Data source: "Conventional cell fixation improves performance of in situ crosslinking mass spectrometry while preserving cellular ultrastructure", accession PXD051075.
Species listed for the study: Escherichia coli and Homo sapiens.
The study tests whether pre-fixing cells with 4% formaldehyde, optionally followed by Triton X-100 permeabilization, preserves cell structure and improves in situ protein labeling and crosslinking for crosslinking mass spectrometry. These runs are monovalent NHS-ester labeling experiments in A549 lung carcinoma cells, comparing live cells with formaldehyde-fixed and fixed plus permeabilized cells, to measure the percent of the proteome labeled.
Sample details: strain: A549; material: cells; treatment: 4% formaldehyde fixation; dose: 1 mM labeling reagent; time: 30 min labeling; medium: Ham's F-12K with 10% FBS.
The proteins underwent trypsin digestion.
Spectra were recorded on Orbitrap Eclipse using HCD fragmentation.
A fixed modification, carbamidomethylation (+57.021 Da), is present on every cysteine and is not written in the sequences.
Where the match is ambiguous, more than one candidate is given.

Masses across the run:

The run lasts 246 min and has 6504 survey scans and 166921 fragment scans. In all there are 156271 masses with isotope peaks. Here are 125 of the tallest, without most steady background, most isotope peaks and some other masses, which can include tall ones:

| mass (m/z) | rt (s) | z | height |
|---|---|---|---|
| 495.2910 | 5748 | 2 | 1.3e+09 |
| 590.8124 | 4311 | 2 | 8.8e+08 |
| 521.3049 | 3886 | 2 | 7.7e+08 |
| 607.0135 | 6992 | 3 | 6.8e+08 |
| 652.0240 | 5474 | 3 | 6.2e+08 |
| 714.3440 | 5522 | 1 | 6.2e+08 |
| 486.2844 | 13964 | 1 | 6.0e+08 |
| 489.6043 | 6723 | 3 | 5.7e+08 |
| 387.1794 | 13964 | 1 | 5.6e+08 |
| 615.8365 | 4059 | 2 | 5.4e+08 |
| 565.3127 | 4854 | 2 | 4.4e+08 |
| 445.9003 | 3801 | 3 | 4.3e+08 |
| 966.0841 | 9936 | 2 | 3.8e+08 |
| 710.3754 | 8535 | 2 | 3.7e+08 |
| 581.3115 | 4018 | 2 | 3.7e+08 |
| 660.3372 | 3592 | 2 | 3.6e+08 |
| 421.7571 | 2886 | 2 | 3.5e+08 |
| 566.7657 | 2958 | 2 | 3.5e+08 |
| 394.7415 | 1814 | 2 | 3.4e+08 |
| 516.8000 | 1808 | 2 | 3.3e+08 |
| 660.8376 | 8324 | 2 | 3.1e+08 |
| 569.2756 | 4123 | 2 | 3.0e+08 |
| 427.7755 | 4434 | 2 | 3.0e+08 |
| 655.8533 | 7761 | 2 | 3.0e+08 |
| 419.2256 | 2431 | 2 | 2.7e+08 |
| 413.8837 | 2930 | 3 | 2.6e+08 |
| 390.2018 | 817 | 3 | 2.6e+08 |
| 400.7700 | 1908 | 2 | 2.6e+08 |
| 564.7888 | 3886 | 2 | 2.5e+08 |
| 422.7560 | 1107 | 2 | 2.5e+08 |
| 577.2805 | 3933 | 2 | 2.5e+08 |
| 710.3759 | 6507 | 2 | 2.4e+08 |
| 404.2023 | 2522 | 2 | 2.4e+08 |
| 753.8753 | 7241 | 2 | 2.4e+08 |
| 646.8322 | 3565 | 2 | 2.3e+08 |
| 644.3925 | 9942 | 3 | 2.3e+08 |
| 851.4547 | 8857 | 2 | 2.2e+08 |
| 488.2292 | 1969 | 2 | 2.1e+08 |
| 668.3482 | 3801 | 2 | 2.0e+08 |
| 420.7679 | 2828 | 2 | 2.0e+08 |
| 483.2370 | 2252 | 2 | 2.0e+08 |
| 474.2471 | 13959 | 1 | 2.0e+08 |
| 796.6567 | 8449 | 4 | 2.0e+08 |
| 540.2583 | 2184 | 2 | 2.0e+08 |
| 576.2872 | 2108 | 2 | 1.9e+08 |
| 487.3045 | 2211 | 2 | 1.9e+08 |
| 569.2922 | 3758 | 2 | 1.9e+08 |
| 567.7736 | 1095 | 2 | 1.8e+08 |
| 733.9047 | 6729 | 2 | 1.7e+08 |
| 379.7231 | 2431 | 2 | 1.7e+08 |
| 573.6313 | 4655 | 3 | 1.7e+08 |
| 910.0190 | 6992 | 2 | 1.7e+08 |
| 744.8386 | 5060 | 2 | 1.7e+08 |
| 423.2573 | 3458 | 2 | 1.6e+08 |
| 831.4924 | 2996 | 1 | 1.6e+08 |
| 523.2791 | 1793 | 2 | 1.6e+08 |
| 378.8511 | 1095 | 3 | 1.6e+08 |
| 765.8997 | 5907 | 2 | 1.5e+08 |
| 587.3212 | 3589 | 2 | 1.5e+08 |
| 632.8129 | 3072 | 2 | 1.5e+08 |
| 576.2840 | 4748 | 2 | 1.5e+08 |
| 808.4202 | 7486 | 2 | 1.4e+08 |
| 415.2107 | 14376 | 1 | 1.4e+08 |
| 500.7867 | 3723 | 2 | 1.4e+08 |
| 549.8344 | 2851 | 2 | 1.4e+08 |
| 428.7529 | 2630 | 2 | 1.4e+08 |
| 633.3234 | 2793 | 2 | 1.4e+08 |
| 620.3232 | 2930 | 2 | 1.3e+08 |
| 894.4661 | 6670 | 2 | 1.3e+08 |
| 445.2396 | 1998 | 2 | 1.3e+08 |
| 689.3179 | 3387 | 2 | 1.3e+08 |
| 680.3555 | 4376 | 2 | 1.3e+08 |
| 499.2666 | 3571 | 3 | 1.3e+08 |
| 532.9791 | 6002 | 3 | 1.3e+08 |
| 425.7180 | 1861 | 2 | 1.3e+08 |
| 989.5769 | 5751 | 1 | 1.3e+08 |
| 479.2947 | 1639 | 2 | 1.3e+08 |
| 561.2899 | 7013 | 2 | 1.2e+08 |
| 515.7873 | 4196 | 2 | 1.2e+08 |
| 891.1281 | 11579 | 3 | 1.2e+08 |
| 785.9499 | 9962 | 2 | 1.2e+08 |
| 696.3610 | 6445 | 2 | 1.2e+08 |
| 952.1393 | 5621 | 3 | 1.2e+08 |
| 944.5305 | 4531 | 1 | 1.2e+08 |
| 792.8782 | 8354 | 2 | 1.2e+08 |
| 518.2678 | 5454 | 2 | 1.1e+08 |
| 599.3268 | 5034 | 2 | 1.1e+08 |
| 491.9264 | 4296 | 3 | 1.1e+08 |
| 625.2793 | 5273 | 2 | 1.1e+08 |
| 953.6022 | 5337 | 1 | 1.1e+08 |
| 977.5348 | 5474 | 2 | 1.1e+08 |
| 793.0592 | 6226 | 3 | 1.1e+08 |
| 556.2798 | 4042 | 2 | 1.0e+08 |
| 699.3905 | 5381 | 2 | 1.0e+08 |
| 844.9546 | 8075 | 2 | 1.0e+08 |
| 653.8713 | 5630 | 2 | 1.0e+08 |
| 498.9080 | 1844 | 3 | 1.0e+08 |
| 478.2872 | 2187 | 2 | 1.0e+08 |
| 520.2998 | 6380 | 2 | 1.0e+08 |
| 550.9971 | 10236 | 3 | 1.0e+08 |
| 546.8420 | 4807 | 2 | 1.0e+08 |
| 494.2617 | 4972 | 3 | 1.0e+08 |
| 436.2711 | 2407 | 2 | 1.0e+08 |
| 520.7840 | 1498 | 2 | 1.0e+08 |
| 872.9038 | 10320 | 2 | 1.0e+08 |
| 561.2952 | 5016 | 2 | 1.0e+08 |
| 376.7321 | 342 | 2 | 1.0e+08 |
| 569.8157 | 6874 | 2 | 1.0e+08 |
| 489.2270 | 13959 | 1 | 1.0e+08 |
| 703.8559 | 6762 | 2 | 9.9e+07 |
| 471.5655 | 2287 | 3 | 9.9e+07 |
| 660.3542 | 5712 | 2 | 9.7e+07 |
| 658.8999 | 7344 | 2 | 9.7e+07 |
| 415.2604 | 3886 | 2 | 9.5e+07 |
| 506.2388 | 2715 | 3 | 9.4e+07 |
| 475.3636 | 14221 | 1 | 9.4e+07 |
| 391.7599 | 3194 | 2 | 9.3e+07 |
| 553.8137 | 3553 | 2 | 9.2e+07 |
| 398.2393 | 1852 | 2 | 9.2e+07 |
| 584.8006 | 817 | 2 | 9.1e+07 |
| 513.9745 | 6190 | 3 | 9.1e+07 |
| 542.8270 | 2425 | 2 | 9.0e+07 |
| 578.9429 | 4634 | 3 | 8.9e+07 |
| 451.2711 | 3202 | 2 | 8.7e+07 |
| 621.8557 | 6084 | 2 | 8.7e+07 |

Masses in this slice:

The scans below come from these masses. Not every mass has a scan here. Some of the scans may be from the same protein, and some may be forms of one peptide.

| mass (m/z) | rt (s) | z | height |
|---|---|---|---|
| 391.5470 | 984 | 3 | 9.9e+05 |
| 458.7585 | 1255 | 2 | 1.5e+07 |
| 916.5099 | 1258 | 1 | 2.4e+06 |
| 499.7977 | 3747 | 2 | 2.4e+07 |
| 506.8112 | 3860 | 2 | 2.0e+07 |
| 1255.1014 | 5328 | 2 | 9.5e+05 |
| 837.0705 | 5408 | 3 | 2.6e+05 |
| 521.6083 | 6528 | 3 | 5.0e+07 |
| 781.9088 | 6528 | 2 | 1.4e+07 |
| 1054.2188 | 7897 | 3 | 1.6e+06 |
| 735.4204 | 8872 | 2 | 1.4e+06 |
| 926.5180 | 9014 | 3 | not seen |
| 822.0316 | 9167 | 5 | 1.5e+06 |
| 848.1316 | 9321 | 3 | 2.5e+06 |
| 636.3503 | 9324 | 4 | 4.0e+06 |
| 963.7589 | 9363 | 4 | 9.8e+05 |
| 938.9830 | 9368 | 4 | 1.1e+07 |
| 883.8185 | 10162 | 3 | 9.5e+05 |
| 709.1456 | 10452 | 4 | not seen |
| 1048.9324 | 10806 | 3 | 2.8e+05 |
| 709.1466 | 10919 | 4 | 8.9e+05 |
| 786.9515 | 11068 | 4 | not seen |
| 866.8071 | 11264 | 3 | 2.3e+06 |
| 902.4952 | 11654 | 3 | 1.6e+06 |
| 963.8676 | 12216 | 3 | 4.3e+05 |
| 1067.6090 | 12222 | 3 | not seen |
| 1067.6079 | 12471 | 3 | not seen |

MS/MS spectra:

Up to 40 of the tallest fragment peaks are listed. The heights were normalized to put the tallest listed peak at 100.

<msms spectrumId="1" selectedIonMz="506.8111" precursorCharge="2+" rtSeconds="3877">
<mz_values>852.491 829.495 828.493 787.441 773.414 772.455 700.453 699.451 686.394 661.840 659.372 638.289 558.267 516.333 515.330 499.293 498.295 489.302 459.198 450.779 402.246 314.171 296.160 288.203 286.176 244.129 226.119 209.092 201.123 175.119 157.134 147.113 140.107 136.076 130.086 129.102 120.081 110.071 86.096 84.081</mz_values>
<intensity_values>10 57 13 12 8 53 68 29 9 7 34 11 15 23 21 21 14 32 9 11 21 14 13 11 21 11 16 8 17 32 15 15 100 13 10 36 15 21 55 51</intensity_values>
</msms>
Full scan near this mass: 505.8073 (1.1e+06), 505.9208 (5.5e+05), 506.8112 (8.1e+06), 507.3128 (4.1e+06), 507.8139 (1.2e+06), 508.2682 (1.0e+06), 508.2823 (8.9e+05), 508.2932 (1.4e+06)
Best hit: K[+56.0262]EK[+56.0262]INIR
How sure: 85%
Alternative assignments: [+56.0262]-KEK[+56.0262]INIR (5%)
Same sequence; the site is what is uncertain.
Assignments, taking the likeliest candidate: y1 175.12 | y2 288.20 | y3 402.25 | y4 515.33 | y5 699.45 | y6 828.49 | b2 314.17 | b3 498.30 | b2-H2O 296.16 | a1 157.13 | a2 286.18 | imm L/I 86.10

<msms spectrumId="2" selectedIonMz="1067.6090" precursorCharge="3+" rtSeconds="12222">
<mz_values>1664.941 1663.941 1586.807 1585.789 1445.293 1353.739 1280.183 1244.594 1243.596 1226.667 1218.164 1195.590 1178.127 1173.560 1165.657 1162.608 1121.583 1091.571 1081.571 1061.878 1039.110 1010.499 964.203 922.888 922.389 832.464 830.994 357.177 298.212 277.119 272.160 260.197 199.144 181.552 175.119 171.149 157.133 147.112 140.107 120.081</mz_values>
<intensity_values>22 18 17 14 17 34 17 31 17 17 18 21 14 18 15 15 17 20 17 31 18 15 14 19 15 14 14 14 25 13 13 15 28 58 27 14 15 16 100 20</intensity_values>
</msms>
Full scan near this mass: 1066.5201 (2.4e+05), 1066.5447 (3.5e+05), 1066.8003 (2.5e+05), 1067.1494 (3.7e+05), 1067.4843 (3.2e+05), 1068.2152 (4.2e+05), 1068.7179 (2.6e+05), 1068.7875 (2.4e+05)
Best hit: VVLK[+56.0262]SK[+56.0262]DDQVTVIGAGVTLHEALAAAELLK
How sure: 35%
Assignments: y1 147.11 | y2 260.20 | y11 1165.66 | y17 1663.94 | y17(2+) 832.46 | y27(2+) 1445.29 | b2 199.14 | a2 171.15 | y17+i 1664.94

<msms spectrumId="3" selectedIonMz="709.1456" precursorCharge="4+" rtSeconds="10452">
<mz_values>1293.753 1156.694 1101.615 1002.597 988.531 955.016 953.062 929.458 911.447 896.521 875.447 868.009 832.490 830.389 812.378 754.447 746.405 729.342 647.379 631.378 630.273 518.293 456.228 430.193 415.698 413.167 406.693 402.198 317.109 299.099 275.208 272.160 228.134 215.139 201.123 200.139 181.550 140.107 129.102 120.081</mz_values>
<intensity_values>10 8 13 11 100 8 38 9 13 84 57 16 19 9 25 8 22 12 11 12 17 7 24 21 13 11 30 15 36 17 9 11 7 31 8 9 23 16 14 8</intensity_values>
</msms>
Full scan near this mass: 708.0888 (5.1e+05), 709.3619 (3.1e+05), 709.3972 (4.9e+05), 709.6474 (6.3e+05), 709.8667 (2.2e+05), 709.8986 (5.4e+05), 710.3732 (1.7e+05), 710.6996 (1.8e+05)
Best hit: SK[+56.0262]DDQVTVIGAGVTLHEALAAAELLKK
How sure: 35%
Assignments: y2 275.21 | y11 1156.69 | y12 1293.75 | y12(2+) 647.38 | y14(2+) 754.45 | y16(2+) 832.49 | y17(2+) 868.01 | y18(2+) 896.52 | y19(2+) 953.06 | y20(2+) 1002.60 | b2 272.16 | b5 630.27 | b6 729.34 | b7 830.39 | b7(2+) 415.70 | b8 929.46 | y1-H2O 129.10 | b7-H2O 812.38 | b7-H2O(2+) 406.69 | b8-H2O 911.45 | b8-H2O(2+) 456.23 | internal QV-CO 200.14 | internal VT 201.12 | internal TL 215.14 | internal QV 228.13

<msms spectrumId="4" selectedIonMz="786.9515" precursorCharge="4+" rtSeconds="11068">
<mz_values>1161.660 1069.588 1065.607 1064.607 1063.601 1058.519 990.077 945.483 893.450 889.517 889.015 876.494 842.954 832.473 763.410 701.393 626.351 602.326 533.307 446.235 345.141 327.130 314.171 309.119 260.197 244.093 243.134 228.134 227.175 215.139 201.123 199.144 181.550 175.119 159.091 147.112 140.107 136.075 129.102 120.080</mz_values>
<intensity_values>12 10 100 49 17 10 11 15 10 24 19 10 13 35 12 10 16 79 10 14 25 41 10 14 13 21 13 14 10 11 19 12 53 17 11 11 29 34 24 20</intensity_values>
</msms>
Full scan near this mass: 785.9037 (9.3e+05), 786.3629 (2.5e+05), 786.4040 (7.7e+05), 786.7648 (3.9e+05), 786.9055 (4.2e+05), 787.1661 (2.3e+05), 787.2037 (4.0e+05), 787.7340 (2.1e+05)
Best hit: VVLKSK[+56.0262]DDQVTVIGAGVTLHEALAAAELLK
How sure: 20%
Alternative assignments: VVLK[+56.0262]SKDDQVTVIGAGVTLHEALAAAELLK (20%)
Same sequence; the site is what is uncertain.
Assignments, taking the likeliest candidate: y1 147.11 | y2 260.20 | y17(2+) 832.47 | y18(2+) 889.02 | b2 199.14 | b9 1069.59 | y1-H2O 129.10 | b11-H2O(2+) 626.35 | y18(2+)+i 889.52

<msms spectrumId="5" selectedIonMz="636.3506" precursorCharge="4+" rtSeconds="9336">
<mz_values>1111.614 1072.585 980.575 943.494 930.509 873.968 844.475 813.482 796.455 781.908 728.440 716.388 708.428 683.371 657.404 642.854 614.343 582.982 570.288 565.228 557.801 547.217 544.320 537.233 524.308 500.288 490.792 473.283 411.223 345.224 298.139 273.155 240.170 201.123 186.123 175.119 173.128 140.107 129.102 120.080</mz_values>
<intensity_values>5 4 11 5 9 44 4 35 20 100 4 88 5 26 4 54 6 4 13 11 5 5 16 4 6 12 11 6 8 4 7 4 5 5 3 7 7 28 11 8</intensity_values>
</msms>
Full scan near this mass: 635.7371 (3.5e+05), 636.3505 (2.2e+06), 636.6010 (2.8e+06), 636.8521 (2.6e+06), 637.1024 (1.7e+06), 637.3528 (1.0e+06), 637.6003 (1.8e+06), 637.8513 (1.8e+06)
Best hit: SGKPAELLK[+56.0262]MFGIDRDAIAQAVR
How sure: 90%
Assignments: y1 175.12 | y3 345.22 | y4 473.28 | y5 544.32 | y6 657.40 | y7 728.44 | y9(2+) 500.29 | y10(2+) 557.80 | y11(2+) 614.34 | y12(2+) 642.85 | y13(2+) 716.39 | y14(2+) 781.91 | y15(2+) 873.97 | y15(3+) 582.98 | y16(2+) 930.51 | b3 273.16 | b6 570.29 | b7 683.37 | b8 796.46 | b9 980.58 | b9(2+) 490.79 | b10 1111.61 | b17(2+) 943.49 | internal GK 186.12 | internal PAE 298.14 | internal PAEL 411.22 | internal PAELL 524.31 | internal PAELLK[+56.0262] 708.43 | imm F 120.08

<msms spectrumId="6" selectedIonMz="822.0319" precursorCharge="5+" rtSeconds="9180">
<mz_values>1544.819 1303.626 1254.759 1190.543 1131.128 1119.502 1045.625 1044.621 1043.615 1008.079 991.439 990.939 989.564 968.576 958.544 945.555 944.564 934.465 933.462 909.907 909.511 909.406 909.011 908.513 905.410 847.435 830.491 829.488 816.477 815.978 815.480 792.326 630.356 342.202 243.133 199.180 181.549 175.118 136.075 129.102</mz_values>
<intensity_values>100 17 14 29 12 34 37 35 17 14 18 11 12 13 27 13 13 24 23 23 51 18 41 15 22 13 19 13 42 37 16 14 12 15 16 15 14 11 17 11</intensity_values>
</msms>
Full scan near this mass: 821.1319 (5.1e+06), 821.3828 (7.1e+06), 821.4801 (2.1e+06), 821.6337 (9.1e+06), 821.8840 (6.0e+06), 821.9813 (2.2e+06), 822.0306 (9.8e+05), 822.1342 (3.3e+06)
Best hit: ILTVEDHYYEGGIGEAVSSAVVGEPGITVTHLAVN[+0.9840]RVPR
How sure: 45%
Assignments: y1 175.12 | y15(2+) 815.98 | y17(2+) 909.01 | y18(2+) 958.54 | y19(2+) 1008.08 | a2 199.18 | imm Y 136.08 | y15(2+)+i 816.48 | y17(2+)+i 909.51

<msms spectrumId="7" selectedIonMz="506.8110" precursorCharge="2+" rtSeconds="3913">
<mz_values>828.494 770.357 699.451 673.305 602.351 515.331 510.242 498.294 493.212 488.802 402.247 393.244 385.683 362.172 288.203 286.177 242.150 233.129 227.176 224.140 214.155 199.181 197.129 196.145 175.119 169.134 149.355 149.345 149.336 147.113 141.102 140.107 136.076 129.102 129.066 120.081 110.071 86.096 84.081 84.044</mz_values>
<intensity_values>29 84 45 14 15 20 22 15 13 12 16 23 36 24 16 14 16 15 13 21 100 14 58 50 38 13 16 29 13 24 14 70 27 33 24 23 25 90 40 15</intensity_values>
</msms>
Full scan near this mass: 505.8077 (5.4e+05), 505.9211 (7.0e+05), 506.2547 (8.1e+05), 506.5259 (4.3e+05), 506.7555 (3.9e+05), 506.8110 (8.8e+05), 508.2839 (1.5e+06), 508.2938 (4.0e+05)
The same precursor as scan 1. Shared peaks include that scan's b3, y1, y2, y3, y4, y5 and y6.
Best hit: K[+56.0262]EK[+56.0262]INIR
How sure: 85%
Assignments: y1 175.12 | y2 288.20 | y3 402.25 | y4 515.33 | y5 699.45 | y6 828.49 | b3 498.29 | a2 286.18 | imm E-H2O 84.04 | imm L/I 86.10

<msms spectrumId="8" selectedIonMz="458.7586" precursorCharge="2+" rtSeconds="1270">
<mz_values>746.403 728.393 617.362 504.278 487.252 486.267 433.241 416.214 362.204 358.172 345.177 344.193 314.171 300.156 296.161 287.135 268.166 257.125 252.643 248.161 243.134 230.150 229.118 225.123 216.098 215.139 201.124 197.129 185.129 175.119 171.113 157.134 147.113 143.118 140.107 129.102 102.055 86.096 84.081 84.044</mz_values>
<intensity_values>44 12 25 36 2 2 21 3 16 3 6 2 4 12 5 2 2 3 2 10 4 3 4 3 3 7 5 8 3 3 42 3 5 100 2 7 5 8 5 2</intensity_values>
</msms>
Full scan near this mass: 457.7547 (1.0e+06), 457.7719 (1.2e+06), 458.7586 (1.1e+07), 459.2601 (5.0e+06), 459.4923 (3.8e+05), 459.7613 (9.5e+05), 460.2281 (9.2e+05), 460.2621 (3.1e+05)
Best hit: AVELAANTK
How sure: 99%
Assignments: y1 147.11 | y2 248.16 | y3 362.20 | y4 433.24 | y5 504.28 | y5(2+) 252.64 | y6 617.36 | y7 746.40 | b2 171.11 | b3 300.16 | y1-H2O 129.10 | y2-H2O 230.15 | y3-H2O 344.19 | y3-NH3 345.18 | y4-NH3 416.21 | y5-H2O 486.27 | y5-NH3 487.25 | y7-H2O 728.39 | a2 143.12 | internal LA-CO 157.13 | internal LA 185.13 | internal VE-CO 201.12 | internal EL-CO 215.14 | internal NT 216.10 | internal EL-H2O 225.12 | internal VE 229.12 | internal EL 243.13 | internal AAN 257.13 | internal ANT 287.14 | internal ELA-H2O 296.16 | internal ELA 314.17 | internal AANT 358.17 | imm E-H2O 84.04 | imm K-NH3 84.08 | imm L/I 86.10 | imm E 102.06

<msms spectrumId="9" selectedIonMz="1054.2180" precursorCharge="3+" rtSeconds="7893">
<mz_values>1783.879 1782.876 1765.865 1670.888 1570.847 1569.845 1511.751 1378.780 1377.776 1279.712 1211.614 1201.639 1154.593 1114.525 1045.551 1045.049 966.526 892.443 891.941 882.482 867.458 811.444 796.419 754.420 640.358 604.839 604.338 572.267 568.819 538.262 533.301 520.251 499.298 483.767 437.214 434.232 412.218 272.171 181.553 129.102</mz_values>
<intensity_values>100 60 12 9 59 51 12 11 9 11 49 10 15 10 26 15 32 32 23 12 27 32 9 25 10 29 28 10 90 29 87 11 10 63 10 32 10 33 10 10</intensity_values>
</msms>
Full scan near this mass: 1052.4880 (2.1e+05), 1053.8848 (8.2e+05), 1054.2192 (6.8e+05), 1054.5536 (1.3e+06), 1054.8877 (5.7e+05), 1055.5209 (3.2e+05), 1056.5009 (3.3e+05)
Best hit: unassigned

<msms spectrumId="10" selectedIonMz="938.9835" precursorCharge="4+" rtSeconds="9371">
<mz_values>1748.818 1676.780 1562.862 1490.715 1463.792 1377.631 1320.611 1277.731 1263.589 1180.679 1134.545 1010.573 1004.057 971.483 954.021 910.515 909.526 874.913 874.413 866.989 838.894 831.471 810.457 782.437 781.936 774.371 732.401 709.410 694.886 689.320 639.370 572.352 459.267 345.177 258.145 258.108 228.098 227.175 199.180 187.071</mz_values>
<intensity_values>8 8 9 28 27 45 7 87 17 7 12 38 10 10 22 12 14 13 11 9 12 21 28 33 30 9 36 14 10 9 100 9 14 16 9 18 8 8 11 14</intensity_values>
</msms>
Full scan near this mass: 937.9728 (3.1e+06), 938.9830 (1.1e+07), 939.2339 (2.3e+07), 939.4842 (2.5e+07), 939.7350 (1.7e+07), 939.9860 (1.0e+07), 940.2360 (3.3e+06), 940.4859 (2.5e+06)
Best hit: ILTVEDHYYEGGIGEAVSSAVVGEPGITVTHLAVNR
How sure: 99%
Assignments: y4 459.27 | y5 572.35 | y6 709.41 | y7 810.46 | y8 909.53 | y9 1010.57 | y11 1180.68 | y12 1277.73 | y12(2+) 639.37 | y14 1463.79 | y14(2+) 732.40 | y15 1562.86 | y15(2+) 781.94 | y16(2+) 831.47 | y17(2+) 866.99 | y19(2+) 954.02 | b2 227.18 | b8 971.48 | b9 1134.55 | b10 1263.59 | b11 1320.61 | b12 1377.63 | b12(2+) 689.32 | b13 1490.72 | b14(2+) 774.37 | b15 1676.78 | b15(2+) 838.89 | b16(2+) 874.41 | y13-H2O(2+) 694.89 | a2 199.18 | internal EG 187.07 | internal GEA 258.11 | internal AVS 258.15 | internal AVSS 345.18 | y15(2+)+i 782.44 | b16(2+)+i 874.91

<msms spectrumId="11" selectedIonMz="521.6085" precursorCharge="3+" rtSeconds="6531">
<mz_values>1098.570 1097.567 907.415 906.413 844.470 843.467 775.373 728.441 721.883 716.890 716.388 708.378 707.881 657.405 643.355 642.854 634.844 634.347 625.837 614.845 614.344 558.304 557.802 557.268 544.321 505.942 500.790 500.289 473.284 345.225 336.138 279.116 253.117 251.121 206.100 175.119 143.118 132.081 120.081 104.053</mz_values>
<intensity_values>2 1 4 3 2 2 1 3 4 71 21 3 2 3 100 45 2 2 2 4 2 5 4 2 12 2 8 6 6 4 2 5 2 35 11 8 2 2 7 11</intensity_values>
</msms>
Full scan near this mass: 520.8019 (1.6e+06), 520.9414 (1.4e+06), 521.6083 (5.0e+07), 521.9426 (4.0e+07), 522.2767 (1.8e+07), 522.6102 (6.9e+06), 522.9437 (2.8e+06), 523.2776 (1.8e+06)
Compared with scan 5, this peptide measures about 979.57 Da lighter. The peaks in common include that scan's y5, y6, y7, y9(2+), y10(2+), y11(2+), y12(2+) and y13(2+).
Best hit: MFGIDRDAIAQAVR
How sure: 99%
Assignments: y1 175.12 | y3 345.23 | y4 473.28 | y5 544.32 | y6 657.41 | y7 728.44 | y8 843.47 | y9(2+) 500.29 | y10(2+) 557.80 | y11(2+) 614.34 | y12(2+) 642.85 | y13(2+) 716.39 | b2 279.12 | b3 336.14 | b8 906.41 | y10-NH3 1097.57 | y12-NH3(2+) 634.35 | y13-NH3(2+) 707.88 | a2 251.12 | imm M 104.05 | imm F 120.08 | y12-NH3(2+)+i 634.84 | y13-NH3(2+)+i 708.38 | y8+i 844.47 | b8+i 907.42 | y10-NH3+i 1098.57

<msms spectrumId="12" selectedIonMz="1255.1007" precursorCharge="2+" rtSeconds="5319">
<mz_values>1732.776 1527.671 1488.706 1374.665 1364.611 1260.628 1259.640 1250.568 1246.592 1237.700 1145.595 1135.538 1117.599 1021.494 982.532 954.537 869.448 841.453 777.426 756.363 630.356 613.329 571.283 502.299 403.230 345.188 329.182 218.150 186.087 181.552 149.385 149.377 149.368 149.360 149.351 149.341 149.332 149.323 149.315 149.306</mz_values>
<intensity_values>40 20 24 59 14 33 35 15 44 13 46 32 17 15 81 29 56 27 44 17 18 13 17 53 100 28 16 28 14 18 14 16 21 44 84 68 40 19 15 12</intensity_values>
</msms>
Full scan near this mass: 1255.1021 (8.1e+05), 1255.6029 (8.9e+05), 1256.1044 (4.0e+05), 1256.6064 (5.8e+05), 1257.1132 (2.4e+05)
Best hit: TSRPENAIIYNN[+0.9840]NEDFQVGQAK
How sure: 95%
Assignments: y2 218.15 | y4 403.23 | y5 502.30 | y6 630.36 | y7 777.43 | y9 1021.49 | y10 1135.54 | y11 1250.57 | y12 1364.61 | y13 1527.67 | b3 345.19 | b5 571.28 | b7 756.36 | b8 869.45 | b9 982.53 | b10 1145.60 | b11 1259.64 | b12 1374.67 | b13 1488.71 | b15 1732.78 | y3-NH3 329.18 | y6-NH3 613.33 | a8 841.45 | a9 954.54 | a10 1117.60 | precursor-NH3(2+) 1246.59 | internal NA 186.09

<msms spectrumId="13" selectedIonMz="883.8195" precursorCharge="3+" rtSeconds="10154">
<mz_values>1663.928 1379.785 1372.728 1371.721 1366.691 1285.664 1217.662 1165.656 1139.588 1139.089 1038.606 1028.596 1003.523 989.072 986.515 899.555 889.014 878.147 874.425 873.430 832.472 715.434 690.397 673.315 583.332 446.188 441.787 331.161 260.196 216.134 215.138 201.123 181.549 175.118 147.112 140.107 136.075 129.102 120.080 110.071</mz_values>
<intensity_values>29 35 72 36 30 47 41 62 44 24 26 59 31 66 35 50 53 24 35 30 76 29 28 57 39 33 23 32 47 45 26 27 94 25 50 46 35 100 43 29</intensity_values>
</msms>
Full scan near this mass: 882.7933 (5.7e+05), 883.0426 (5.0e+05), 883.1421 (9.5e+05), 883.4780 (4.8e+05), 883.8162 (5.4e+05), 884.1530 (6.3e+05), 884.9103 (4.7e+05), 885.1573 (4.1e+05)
Best hit: SKDDQVTVIGAGVTLHEALAAAELLK
How sure: 99%
Assignments: y1 147.11 | y2 260.20 | y7 715.43 | y9 899.56 | y10 1028.60 | y11 1165.66 | y11(2+) 583.33 | y13 1379.79 | y13(2+) 690.40 | y17 1663.93 | y17(2+) 832.47 | y18(2+) 889.01 | y20(2+) 989.07 | y21(2+) 1038.61 | y24(2+) 1217.66 | b2 216.13 | b3 331.16 | b4 446.19 | b6 673.32 | b8 873.43 | b9 986.52 | b14 1371.72 | b20(2+) 1003.52 | b23(2+) 1139.09 | y1-H2O 129.10 | precursor-NH3(3+) 878.15 | internal VT 201.12 | internal TL 215.14 | imm H 110.07 | b23(2+)+i 1139.59

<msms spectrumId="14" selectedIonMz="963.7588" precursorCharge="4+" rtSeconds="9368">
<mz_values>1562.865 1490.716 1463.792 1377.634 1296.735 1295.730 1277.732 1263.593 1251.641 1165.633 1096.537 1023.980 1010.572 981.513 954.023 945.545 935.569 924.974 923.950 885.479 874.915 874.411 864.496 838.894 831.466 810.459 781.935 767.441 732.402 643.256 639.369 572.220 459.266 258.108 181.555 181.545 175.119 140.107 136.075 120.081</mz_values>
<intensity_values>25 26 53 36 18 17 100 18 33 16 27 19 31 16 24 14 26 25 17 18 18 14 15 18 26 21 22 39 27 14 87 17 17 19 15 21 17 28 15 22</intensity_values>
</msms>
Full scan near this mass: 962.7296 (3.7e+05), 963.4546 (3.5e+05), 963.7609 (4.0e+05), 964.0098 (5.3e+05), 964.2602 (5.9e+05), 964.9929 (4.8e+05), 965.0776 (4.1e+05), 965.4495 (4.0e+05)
Relative to scan 10, the neutral mass is about 99.10 Da heavier. The peaks in common include that scan's b10, b12, b13, b15(2+) and b16(2+). Moved by the same mass, divided by the ion's charge: that scan's y14 to 1562.87 (y15 here), y14(2+) to 781.94 (y15(2+) here).
Best hit: ILTVEDHYYEGGIGEAVSSAVVGEPGITVTHLAVNRV
How sure: 60%
Assignments: y15 1562.87 | y15(2+) 781.94 | y16(2+) 831.47 | b10 1263.59 | b12 1377.63 | b13 1490.72 | b15(2+) 838.89 | b16(2+) 874.41 | b17(2+) 923.95 | internal GEA 258.11 | imm Y 136.08 | b16(2+)+i 874.92

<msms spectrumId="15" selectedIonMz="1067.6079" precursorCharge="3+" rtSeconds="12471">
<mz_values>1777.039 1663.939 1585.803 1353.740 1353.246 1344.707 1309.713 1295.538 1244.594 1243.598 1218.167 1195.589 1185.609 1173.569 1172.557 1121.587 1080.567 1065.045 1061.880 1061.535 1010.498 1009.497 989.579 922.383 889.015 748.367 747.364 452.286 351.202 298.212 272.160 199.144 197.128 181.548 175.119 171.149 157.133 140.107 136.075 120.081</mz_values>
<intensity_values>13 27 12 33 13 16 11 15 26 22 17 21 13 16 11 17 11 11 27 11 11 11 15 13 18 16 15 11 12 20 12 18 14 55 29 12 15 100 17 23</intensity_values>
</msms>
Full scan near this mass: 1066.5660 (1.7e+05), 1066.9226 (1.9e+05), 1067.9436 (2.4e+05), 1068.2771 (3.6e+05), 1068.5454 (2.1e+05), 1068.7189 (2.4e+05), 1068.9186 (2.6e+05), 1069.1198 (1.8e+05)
Best hit: VVLK[+56.0262]SK[+56.0262]DDQVTVIGAGVTLHEALAAAELLK
How sure: 40%
Assignments: y17 1663.94 | y18 1777.04 | y18(2+) 889.02 | y25(2+) 1309.71 | y26(2+) 1353.25 | b2 199.14 | y26-NH3(2+) 1344.71 | a2 171.15 | y26(2+)+i 1353.74

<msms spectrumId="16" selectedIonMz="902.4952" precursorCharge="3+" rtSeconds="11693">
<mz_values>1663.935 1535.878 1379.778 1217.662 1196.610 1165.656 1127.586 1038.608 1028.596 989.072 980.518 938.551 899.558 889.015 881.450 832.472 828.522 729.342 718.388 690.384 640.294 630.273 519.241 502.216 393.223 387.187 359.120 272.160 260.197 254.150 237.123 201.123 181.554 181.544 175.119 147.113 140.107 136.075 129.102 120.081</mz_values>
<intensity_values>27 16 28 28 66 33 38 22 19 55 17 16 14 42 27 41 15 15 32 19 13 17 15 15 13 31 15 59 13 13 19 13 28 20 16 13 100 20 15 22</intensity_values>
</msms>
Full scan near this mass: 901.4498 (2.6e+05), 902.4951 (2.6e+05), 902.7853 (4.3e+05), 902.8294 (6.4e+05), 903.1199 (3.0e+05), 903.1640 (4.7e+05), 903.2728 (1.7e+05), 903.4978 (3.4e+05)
Against scan 13, this peptide measures about 56.03 Da heavier. Recurring here: that scan's y11, y13, y17, y17(2+), y18(2+), y20(2+), y21(2+) and y24(2+). Moved by the same mass: that scan's b2 to 272.16, b3 to 387.19, b4 to 502.22, b6 to 729.34.
Best hit: SK[+56.0262]DDQVTVIGAGVTLHEALAAAELLK
How sure: 90%
Assignments: y1 147.11 | y2 260.20 | y8 828.52 | y9 899.56 | y10 1028.60 | y11 1165.66 | y13 1379.78 | y15 1535.88 | y17 1663.94 | y17(2+) 832.47 | y18(2+) 889.02 | y19(2+) 938.55 | y20(2+) 989.07 | y21(2+) 1038.61 | y24(2+) 1217.66 | b2 272.16 | b3 387.19 | b4 502.22 | b5 630.27 | b6 729.34 | y1-H2O 129.10 | b2-H2O 254.15 | internal VT 201.12 | internal DDQ 359.12

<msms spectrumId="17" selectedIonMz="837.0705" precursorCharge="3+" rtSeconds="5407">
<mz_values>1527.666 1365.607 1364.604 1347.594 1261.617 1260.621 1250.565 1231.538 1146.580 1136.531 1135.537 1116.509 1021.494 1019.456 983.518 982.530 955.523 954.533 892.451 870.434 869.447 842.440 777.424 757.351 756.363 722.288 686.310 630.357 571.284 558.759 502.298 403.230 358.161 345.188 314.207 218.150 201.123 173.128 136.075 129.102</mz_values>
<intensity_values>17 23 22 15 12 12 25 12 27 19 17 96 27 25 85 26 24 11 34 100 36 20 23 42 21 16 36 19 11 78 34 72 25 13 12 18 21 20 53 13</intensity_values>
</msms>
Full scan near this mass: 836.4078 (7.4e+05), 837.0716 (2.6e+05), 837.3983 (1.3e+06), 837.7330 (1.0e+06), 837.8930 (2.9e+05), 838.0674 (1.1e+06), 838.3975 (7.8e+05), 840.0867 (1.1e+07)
Same neutral mass as scan 12, in a different charge state. A modification may sit on another residue here, which would move the fragments between the two sites. Recurring here: that scan's b5, y2, y4, y5, y6, y7, y9 and y10.
Best hit: TSRPEN[+0.9840]AIIYNNNEDFQVGQAK
How sure: 90%
Assignments: y2 218.15 | y4 403.23 | y5 502.30 | y6 630.36 | y7 777.42 | y8 892.45 | y9 1021.49 | y10 1135.54 | b3 345.19 | b5 571.28 | b6 686.31 | b7 757.35 | b8 870.43 | b9 983.52 | b10 1146.58 | b11 1260.62 | y1-H2O 129.10 | y2-NH3 201.12 | a8 842.44 | a9 955.52 | imm Y 136.08 | y10+i 1136.53 | b11+i 1261.62

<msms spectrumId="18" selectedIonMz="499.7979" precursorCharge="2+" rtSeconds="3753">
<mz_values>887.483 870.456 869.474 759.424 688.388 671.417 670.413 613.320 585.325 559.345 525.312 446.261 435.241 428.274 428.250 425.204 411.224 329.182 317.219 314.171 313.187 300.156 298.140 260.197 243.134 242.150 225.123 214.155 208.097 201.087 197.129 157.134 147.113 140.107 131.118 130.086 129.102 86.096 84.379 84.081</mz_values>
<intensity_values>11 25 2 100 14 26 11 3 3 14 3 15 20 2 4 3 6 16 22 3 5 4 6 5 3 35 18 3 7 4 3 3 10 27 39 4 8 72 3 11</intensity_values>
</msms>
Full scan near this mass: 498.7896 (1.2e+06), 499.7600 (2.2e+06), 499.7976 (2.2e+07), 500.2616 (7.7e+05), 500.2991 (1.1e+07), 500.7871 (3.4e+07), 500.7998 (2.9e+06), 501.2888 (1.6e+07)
Best hit: unassigned

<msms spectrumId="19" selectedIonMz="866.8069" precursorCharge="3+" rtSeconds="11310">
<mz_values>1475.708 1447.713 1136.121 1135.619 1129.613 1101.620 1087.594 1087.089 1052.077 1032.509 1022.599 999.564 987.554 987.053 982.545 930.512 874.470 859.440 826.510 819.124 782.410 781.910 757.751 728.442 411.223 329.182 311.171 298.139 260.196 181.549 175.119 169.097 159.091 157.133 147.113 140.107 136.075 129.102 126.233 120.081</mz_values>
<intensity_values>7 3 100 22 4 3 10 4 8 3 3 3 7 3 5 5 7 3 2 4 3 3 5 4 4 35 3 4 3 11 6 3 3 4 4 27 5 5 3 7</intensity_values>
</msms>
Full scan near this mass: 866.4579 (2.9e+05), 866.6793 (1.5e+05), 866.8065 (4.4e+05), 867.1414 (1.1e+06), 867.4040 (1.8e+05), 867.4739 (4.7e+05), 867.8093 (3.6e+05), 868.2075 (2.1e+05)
Best hit: SGK[+56.0262]PAELLK[+56.0262]MFGIDRDAIAQAVR
How sure: 40%
Assignments: y1 175.12 | y7 728.44 | y9 999.56 | y14(2+) 781.91 | y16(2+) 930.51 | y17(2+) 987.05 | y19(2+) 1087.09 | y20(2+) 1135.62 | b3 329.18 | y9-NH3 982.55 | b3-H2O 311.17 | internal PAE 298.14 | internal PAEL 411.22 | imm F 120.08 | y14(2+)+i 782.41

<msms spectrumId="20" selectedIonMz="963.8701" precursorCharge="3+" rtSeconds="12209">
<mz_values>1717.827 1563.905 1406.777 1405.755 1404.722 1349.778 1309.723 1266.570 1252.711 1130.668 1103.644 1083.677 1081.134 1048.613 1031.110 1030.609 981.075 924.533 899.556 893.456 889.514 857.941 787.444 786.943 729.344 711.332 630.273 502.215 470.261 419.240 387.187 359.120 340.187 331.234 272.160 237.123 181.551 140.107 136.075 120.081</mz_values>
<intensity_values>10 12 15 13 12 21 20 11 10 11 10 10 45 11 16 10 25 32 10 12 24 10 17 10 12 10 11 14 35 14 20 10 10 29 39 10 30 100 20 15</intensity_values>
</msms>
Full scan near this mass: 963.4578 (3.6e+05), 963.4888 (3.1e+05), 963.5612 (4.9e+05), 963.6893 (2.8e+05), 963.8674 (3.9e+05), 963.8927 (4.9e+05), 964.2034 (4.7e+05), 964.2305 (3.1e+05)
Relative to scan 16, this peptide measures about 184.12 Da heavier. Shared peaks include that scan's b2, b3, b4, b5 and b6. Moved by the same mass, divided by the ion's charge: scan 16's y1 to 331.23 (y2 here), y9 to 1083.68 (y10 here), y11 to 1349.78 (y12 here), y13 to 1563.91 (y14 here), y17(2+) to 924.53 (y18(2+) here).
Best hit: SK[+56.0262]DDQVTVIGAGVTLHEALAAAELLK[+56.0262]K
How sure: 85%
Assignments: y2 331.23 | y8 899.56 | y10 1083.68 | y12 1349.78 | y14 1563.91 | y18(2+) 924.53 | y19(2+) 981.08 | y20(2+) 1030.61 | y21(2+) 1081.13 | y22(2+) 1130.67 | y25(2+) 1309.72 | b2 272.16 | b3 387.19 | b4 502.22 | b5 630.27 | b6 729.34 | b6-H2O 711.33 | internal DDQ 359.12 | y20(2+)+i 1031.11

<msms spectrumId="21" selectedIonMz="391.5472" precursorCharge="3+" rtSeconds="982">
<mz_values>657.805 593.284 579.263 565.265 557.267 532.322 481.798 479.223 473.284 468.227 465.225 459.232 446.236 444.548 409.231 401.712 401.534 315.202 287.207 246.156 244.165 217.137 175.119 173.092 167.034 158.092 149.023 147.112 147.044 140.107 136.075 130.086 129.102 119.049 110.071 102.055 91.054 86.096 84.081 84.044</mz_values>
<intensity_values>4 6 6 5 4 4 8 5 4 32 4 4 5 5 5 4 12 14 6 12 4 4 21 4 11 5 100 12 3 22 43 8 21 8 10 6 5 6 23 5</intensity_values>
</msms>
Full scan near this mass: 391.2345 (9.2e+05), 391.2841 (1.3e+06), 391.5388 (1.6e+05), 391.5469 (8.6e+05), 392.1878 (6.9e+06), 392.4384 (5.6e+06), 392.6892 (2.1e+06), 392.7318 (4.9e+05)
Best hit: AIAKAVEDEAR
How sure: 75%
Assignments: y1 175.12 | y2 246.16 | y8(2+) 459.23 | y1-NH3 158.09 | imm E-H2O 84.04 | imm K-NH3 84.08 | imm L/I 86.10 | imm E 102.06

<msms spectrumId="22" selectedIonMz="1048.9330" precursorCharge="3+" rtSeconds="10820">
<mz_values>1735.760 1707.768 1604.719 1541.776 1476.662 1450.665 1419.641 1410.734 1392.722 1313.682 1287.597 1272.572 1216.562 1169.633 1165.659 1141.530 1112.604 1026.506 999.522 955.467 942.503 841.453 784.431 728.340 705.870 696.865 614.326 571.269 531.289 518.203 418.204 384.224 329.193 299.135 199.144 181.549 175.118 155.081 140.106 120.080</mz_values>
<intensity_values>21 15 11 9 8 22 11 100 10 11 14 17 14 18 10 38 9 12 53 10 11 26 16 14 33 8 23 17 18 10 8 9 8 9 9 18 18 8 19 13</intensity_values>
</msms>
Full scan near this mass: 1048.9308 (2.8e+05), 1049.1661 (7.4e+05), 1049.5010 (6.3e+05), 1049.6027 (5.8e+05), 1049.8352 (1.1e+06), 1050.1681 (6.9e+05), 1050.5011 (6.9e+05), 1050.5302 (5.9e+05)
Best hit: VVLKSKDDQVTVIGAGVTLHEALAAAELLK[+56.0262]
How sure: 10%
Alternative assignments: VVLKSK[+56.0262]DDQVTVIGAGVTLHEALAAAELLK (10%); VVLK[+56.0262]SKDDQVTVIGAGVTLHEALAAAELLK (10%)
Same sequence; the site is what is uncertain.
Assignments, taking the likeliest candidate: b2 199.14

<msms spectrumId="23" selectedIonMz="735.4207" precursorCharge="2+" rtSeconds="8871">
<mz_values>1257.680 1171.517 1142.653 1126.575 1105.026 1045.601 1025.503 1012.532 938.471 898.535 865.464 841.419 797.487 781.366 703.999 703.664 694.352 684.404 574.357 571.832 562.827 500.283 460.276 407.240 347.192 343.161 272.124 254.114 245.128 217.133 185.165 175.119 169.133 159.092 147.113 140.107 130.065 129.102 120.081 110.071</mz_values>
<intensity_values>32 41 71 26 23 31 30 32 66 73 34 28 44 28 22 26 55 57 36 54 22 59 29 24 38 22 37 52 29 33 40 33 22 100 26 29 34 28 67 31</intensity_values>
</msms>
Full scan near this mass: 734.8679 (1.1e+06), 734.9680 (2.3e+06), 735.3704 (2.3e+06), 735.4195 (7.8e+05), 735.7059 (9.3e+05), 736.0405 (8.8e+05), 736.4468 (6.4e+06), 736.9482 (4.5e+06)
Best hit: VLDPFTIK[+56.0262]PLDR
How sure: 90%
Assignments: y1 175.12 | y4 500.28 | y5 684.40 | y6 797.49 | y7 898.54 | y8 1045.60 | y9 1142.65 | y9(2+) 571.83 | y10 1257.68 | y9-H2O(2+) 562.83 | a2 185.17 | imm F 120.08

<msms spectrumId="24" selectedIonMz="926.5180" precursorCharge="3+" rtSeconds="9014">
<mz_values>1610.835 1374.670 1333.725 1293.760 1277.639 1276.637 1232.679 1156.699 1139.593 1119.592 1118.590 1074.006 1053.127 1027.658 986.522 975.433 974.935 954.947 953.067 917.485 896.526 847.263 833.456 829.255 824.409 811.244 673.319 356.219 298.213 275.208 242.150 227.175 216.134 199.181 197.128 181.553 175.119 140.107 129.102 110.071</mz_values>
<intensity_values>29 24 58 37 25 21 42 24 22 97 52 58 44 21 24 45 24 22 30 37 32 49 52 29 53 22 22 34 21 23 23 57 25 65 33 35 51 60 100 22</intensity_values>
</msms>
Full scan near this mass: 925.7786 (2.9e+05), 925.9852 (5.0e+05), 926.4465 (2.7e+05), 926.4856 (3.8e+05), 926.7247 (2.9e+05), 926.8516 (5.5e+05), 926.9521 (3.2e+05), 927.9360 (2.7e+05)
Compared with scan 13, this peptide measures about 128.10 Da heavier. The peaks in common include scan 13's b2, b6 and b9. Moved by the same mass, divided by the ion's charge: that scan's y1 to 275.21 (y2 here), y9 to 1027.66 (y10 here), y10 to 1156.70 (y11 here), y11 to 1293.76 (y12 here), y17(2+) to 896.53 (y18(2+) here).
Best hit: SKDDQVTVIGAGVTLHEALAAAELLKK
How sure: 90%
Assignments: y2 275.21 | y10 1027.66 | y11 1156.70 | y12 1293.76 | y18(2+) 896.53 | y19(2+) 953.07 | y21(2+) 1053.13 | b2 216.13 | b6 673.32 | b9 986.52 | y1-H2O 129.10 | imm H 110.07

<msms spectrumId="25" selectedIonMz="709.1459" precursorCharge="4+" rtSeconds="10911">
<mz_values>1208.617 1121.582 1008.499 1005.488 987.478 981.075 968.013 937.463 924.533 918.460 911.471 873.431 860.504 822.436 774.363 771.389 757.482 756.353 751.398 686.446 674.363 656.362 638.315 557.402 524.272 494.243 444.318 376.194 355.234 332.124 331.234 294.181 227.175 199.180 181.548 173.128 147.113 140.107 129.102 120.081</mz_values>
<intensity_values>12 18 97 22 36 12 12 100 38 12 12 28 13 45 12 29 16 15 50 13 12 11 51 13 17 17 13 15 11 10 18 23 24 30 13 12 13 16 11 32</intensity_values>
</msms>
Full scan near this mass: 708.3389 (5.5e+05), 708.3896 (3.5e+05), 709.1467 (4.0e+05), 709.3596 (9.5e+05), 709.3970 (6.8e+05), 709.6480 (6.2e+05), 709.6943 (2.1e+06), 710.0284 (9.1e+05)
Best hit: SKDDQVTVIGAGVTLHEALAAAELLK[+56.0262]K
How sure: 40%
Assignments: y1 147.11 | y2 331.23 | y3 444.32 | y4 557.40 | y5 686.45 | y6 757.48 | y16(2+) 860.50 | y18(2+) 924.53 | y19(2+) 981.08 | b7 774.36 | b8 873.43 | b18(2+) 911.47 | b19(2+) 968.01 | y1-H2O 129.10 | b7-H2O 756.35

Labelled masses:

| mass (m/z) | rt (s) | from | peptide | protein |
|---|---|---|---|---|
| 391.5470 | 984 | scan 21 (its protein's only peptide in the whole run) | AIAKAVEDEAR (uncertain) | plsB, if the peptide is right (rests on one peptide) |
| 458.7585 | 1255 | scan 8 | AVELAANTK | TKT |
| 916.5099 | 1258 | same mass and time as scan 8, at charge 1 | AVELAANTK | TKT |
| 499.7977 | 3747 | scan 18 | unassigned | - |
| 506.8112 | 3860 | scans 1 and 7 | K[+56.0262]EK[+56.0262]INIR | TKT |
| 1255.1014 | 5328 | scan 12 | TSRPENAIIYNN[+0.9840]NEDFQVGQAK | TKT |
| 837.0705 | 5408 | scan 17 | TSRPEN[+0.9840]AIIYNNNEDFQVGQAK | TKT |
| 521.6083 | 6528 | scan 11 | MFGIDRDAIAQAVR | TKT |
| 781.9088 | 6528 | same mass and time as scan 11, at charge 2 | MFGIDRDAIAQAVR | TKT |
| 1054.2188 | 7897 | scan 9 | unassigned | - |
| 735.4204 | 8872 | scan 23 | VLDPFTIK[+56.0262]PLDR | TKT |
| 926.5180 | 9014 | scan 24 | SKDDQVTVIGAGVTLHEALAAAELLKK | TKT |
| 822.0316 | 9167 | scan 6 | ILTVEDHYYEGGIGEAVSSAVVGEPGITVTHLAVN[+0.9840]RVPR (only a guess) | TKT, if the peptide is right |
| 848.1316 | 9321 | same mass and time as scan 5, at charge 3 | SGKPAELLK[+56.0262]MFGIDRDAIAQAVR | TKT |
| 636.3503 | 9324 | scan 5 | SGKPAELLK[+56.0262]MFGIDRDAIAQAVR | TKT |
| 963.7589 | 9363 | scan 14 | ILTVEDHYYEGGIGEAVSSAVVGEPGITVTHLAVNRV (uncertain) | TKT, if the peptide is right |
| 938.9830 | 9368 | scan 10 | ILTVEDHYYEGGIGEAVSSAVVGEPGITVTHLAVNR | TKT |
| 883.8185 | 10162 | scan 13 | SKDDQVTVIGAGVTLHEALAAAELLK | TKT |
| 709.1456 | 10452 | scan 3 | SK[+56.0262]DDQVTVIGAGVTLHEALAAAELLKK (only a guess) | TKT, if the peptide is right |
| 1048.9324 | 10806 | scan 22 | VVLKSKDDQVTVIGAGVTLHEALAAAELLK[+56.0262] (only a guess) | TKT, if the peptide is right |
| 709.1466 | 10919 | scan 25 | SKDDQVTVIGAGVTLHEALAAAELLK[+56.0262]K (only a guess) | TKT, if the peptide is right |
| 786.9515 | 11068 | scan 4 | VVLKSK[+56.0262]DDQVTVIGAGVTLHEALAAAELLK (only a guess) | TKT, if the peptide is right |
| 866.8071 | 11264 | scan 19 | SGK[+56.0262]PAELLK[+56.0262]MFGIDRDAIAQAVR (only a guess) | TKT, if the peptide is right |
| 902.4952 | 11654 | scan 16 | SK[+56.0262]DDQVTVIGAGVTLHEALAAAELLK | TKT |
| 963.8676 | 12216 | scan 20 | SK[+56.0262]DDQVTVIGAGVTLHEALAAAELLK[+56.0262]K | TKT |
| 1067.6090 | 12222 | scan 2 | VVLK[+56.0262]SK[+56.0262]DDQVTVIGAGVTLHEALAAAELLK (only a guess) | TKT, if the peptide is right |
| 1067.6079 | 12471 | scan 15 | VVLK[+56.0262]SK[+56.0262]DDQVTVIGAGVTLHEALAAAELLK (only a guess) | TKT, if the peptide is right |

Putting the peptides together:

- Scans 1, 5, 7, 8, 10, 11, 12, 13, 16, 17, 20, 23 and 24: 9 peptides of Transketolase (TKT, P29401). These scans cover residues 457-465, 472-493, 498-542, 556-591 and 595-617 of its 623 residues. Scans 2, 3, 4, 6, 14, 15, 19, 22 and 25 may belong here too.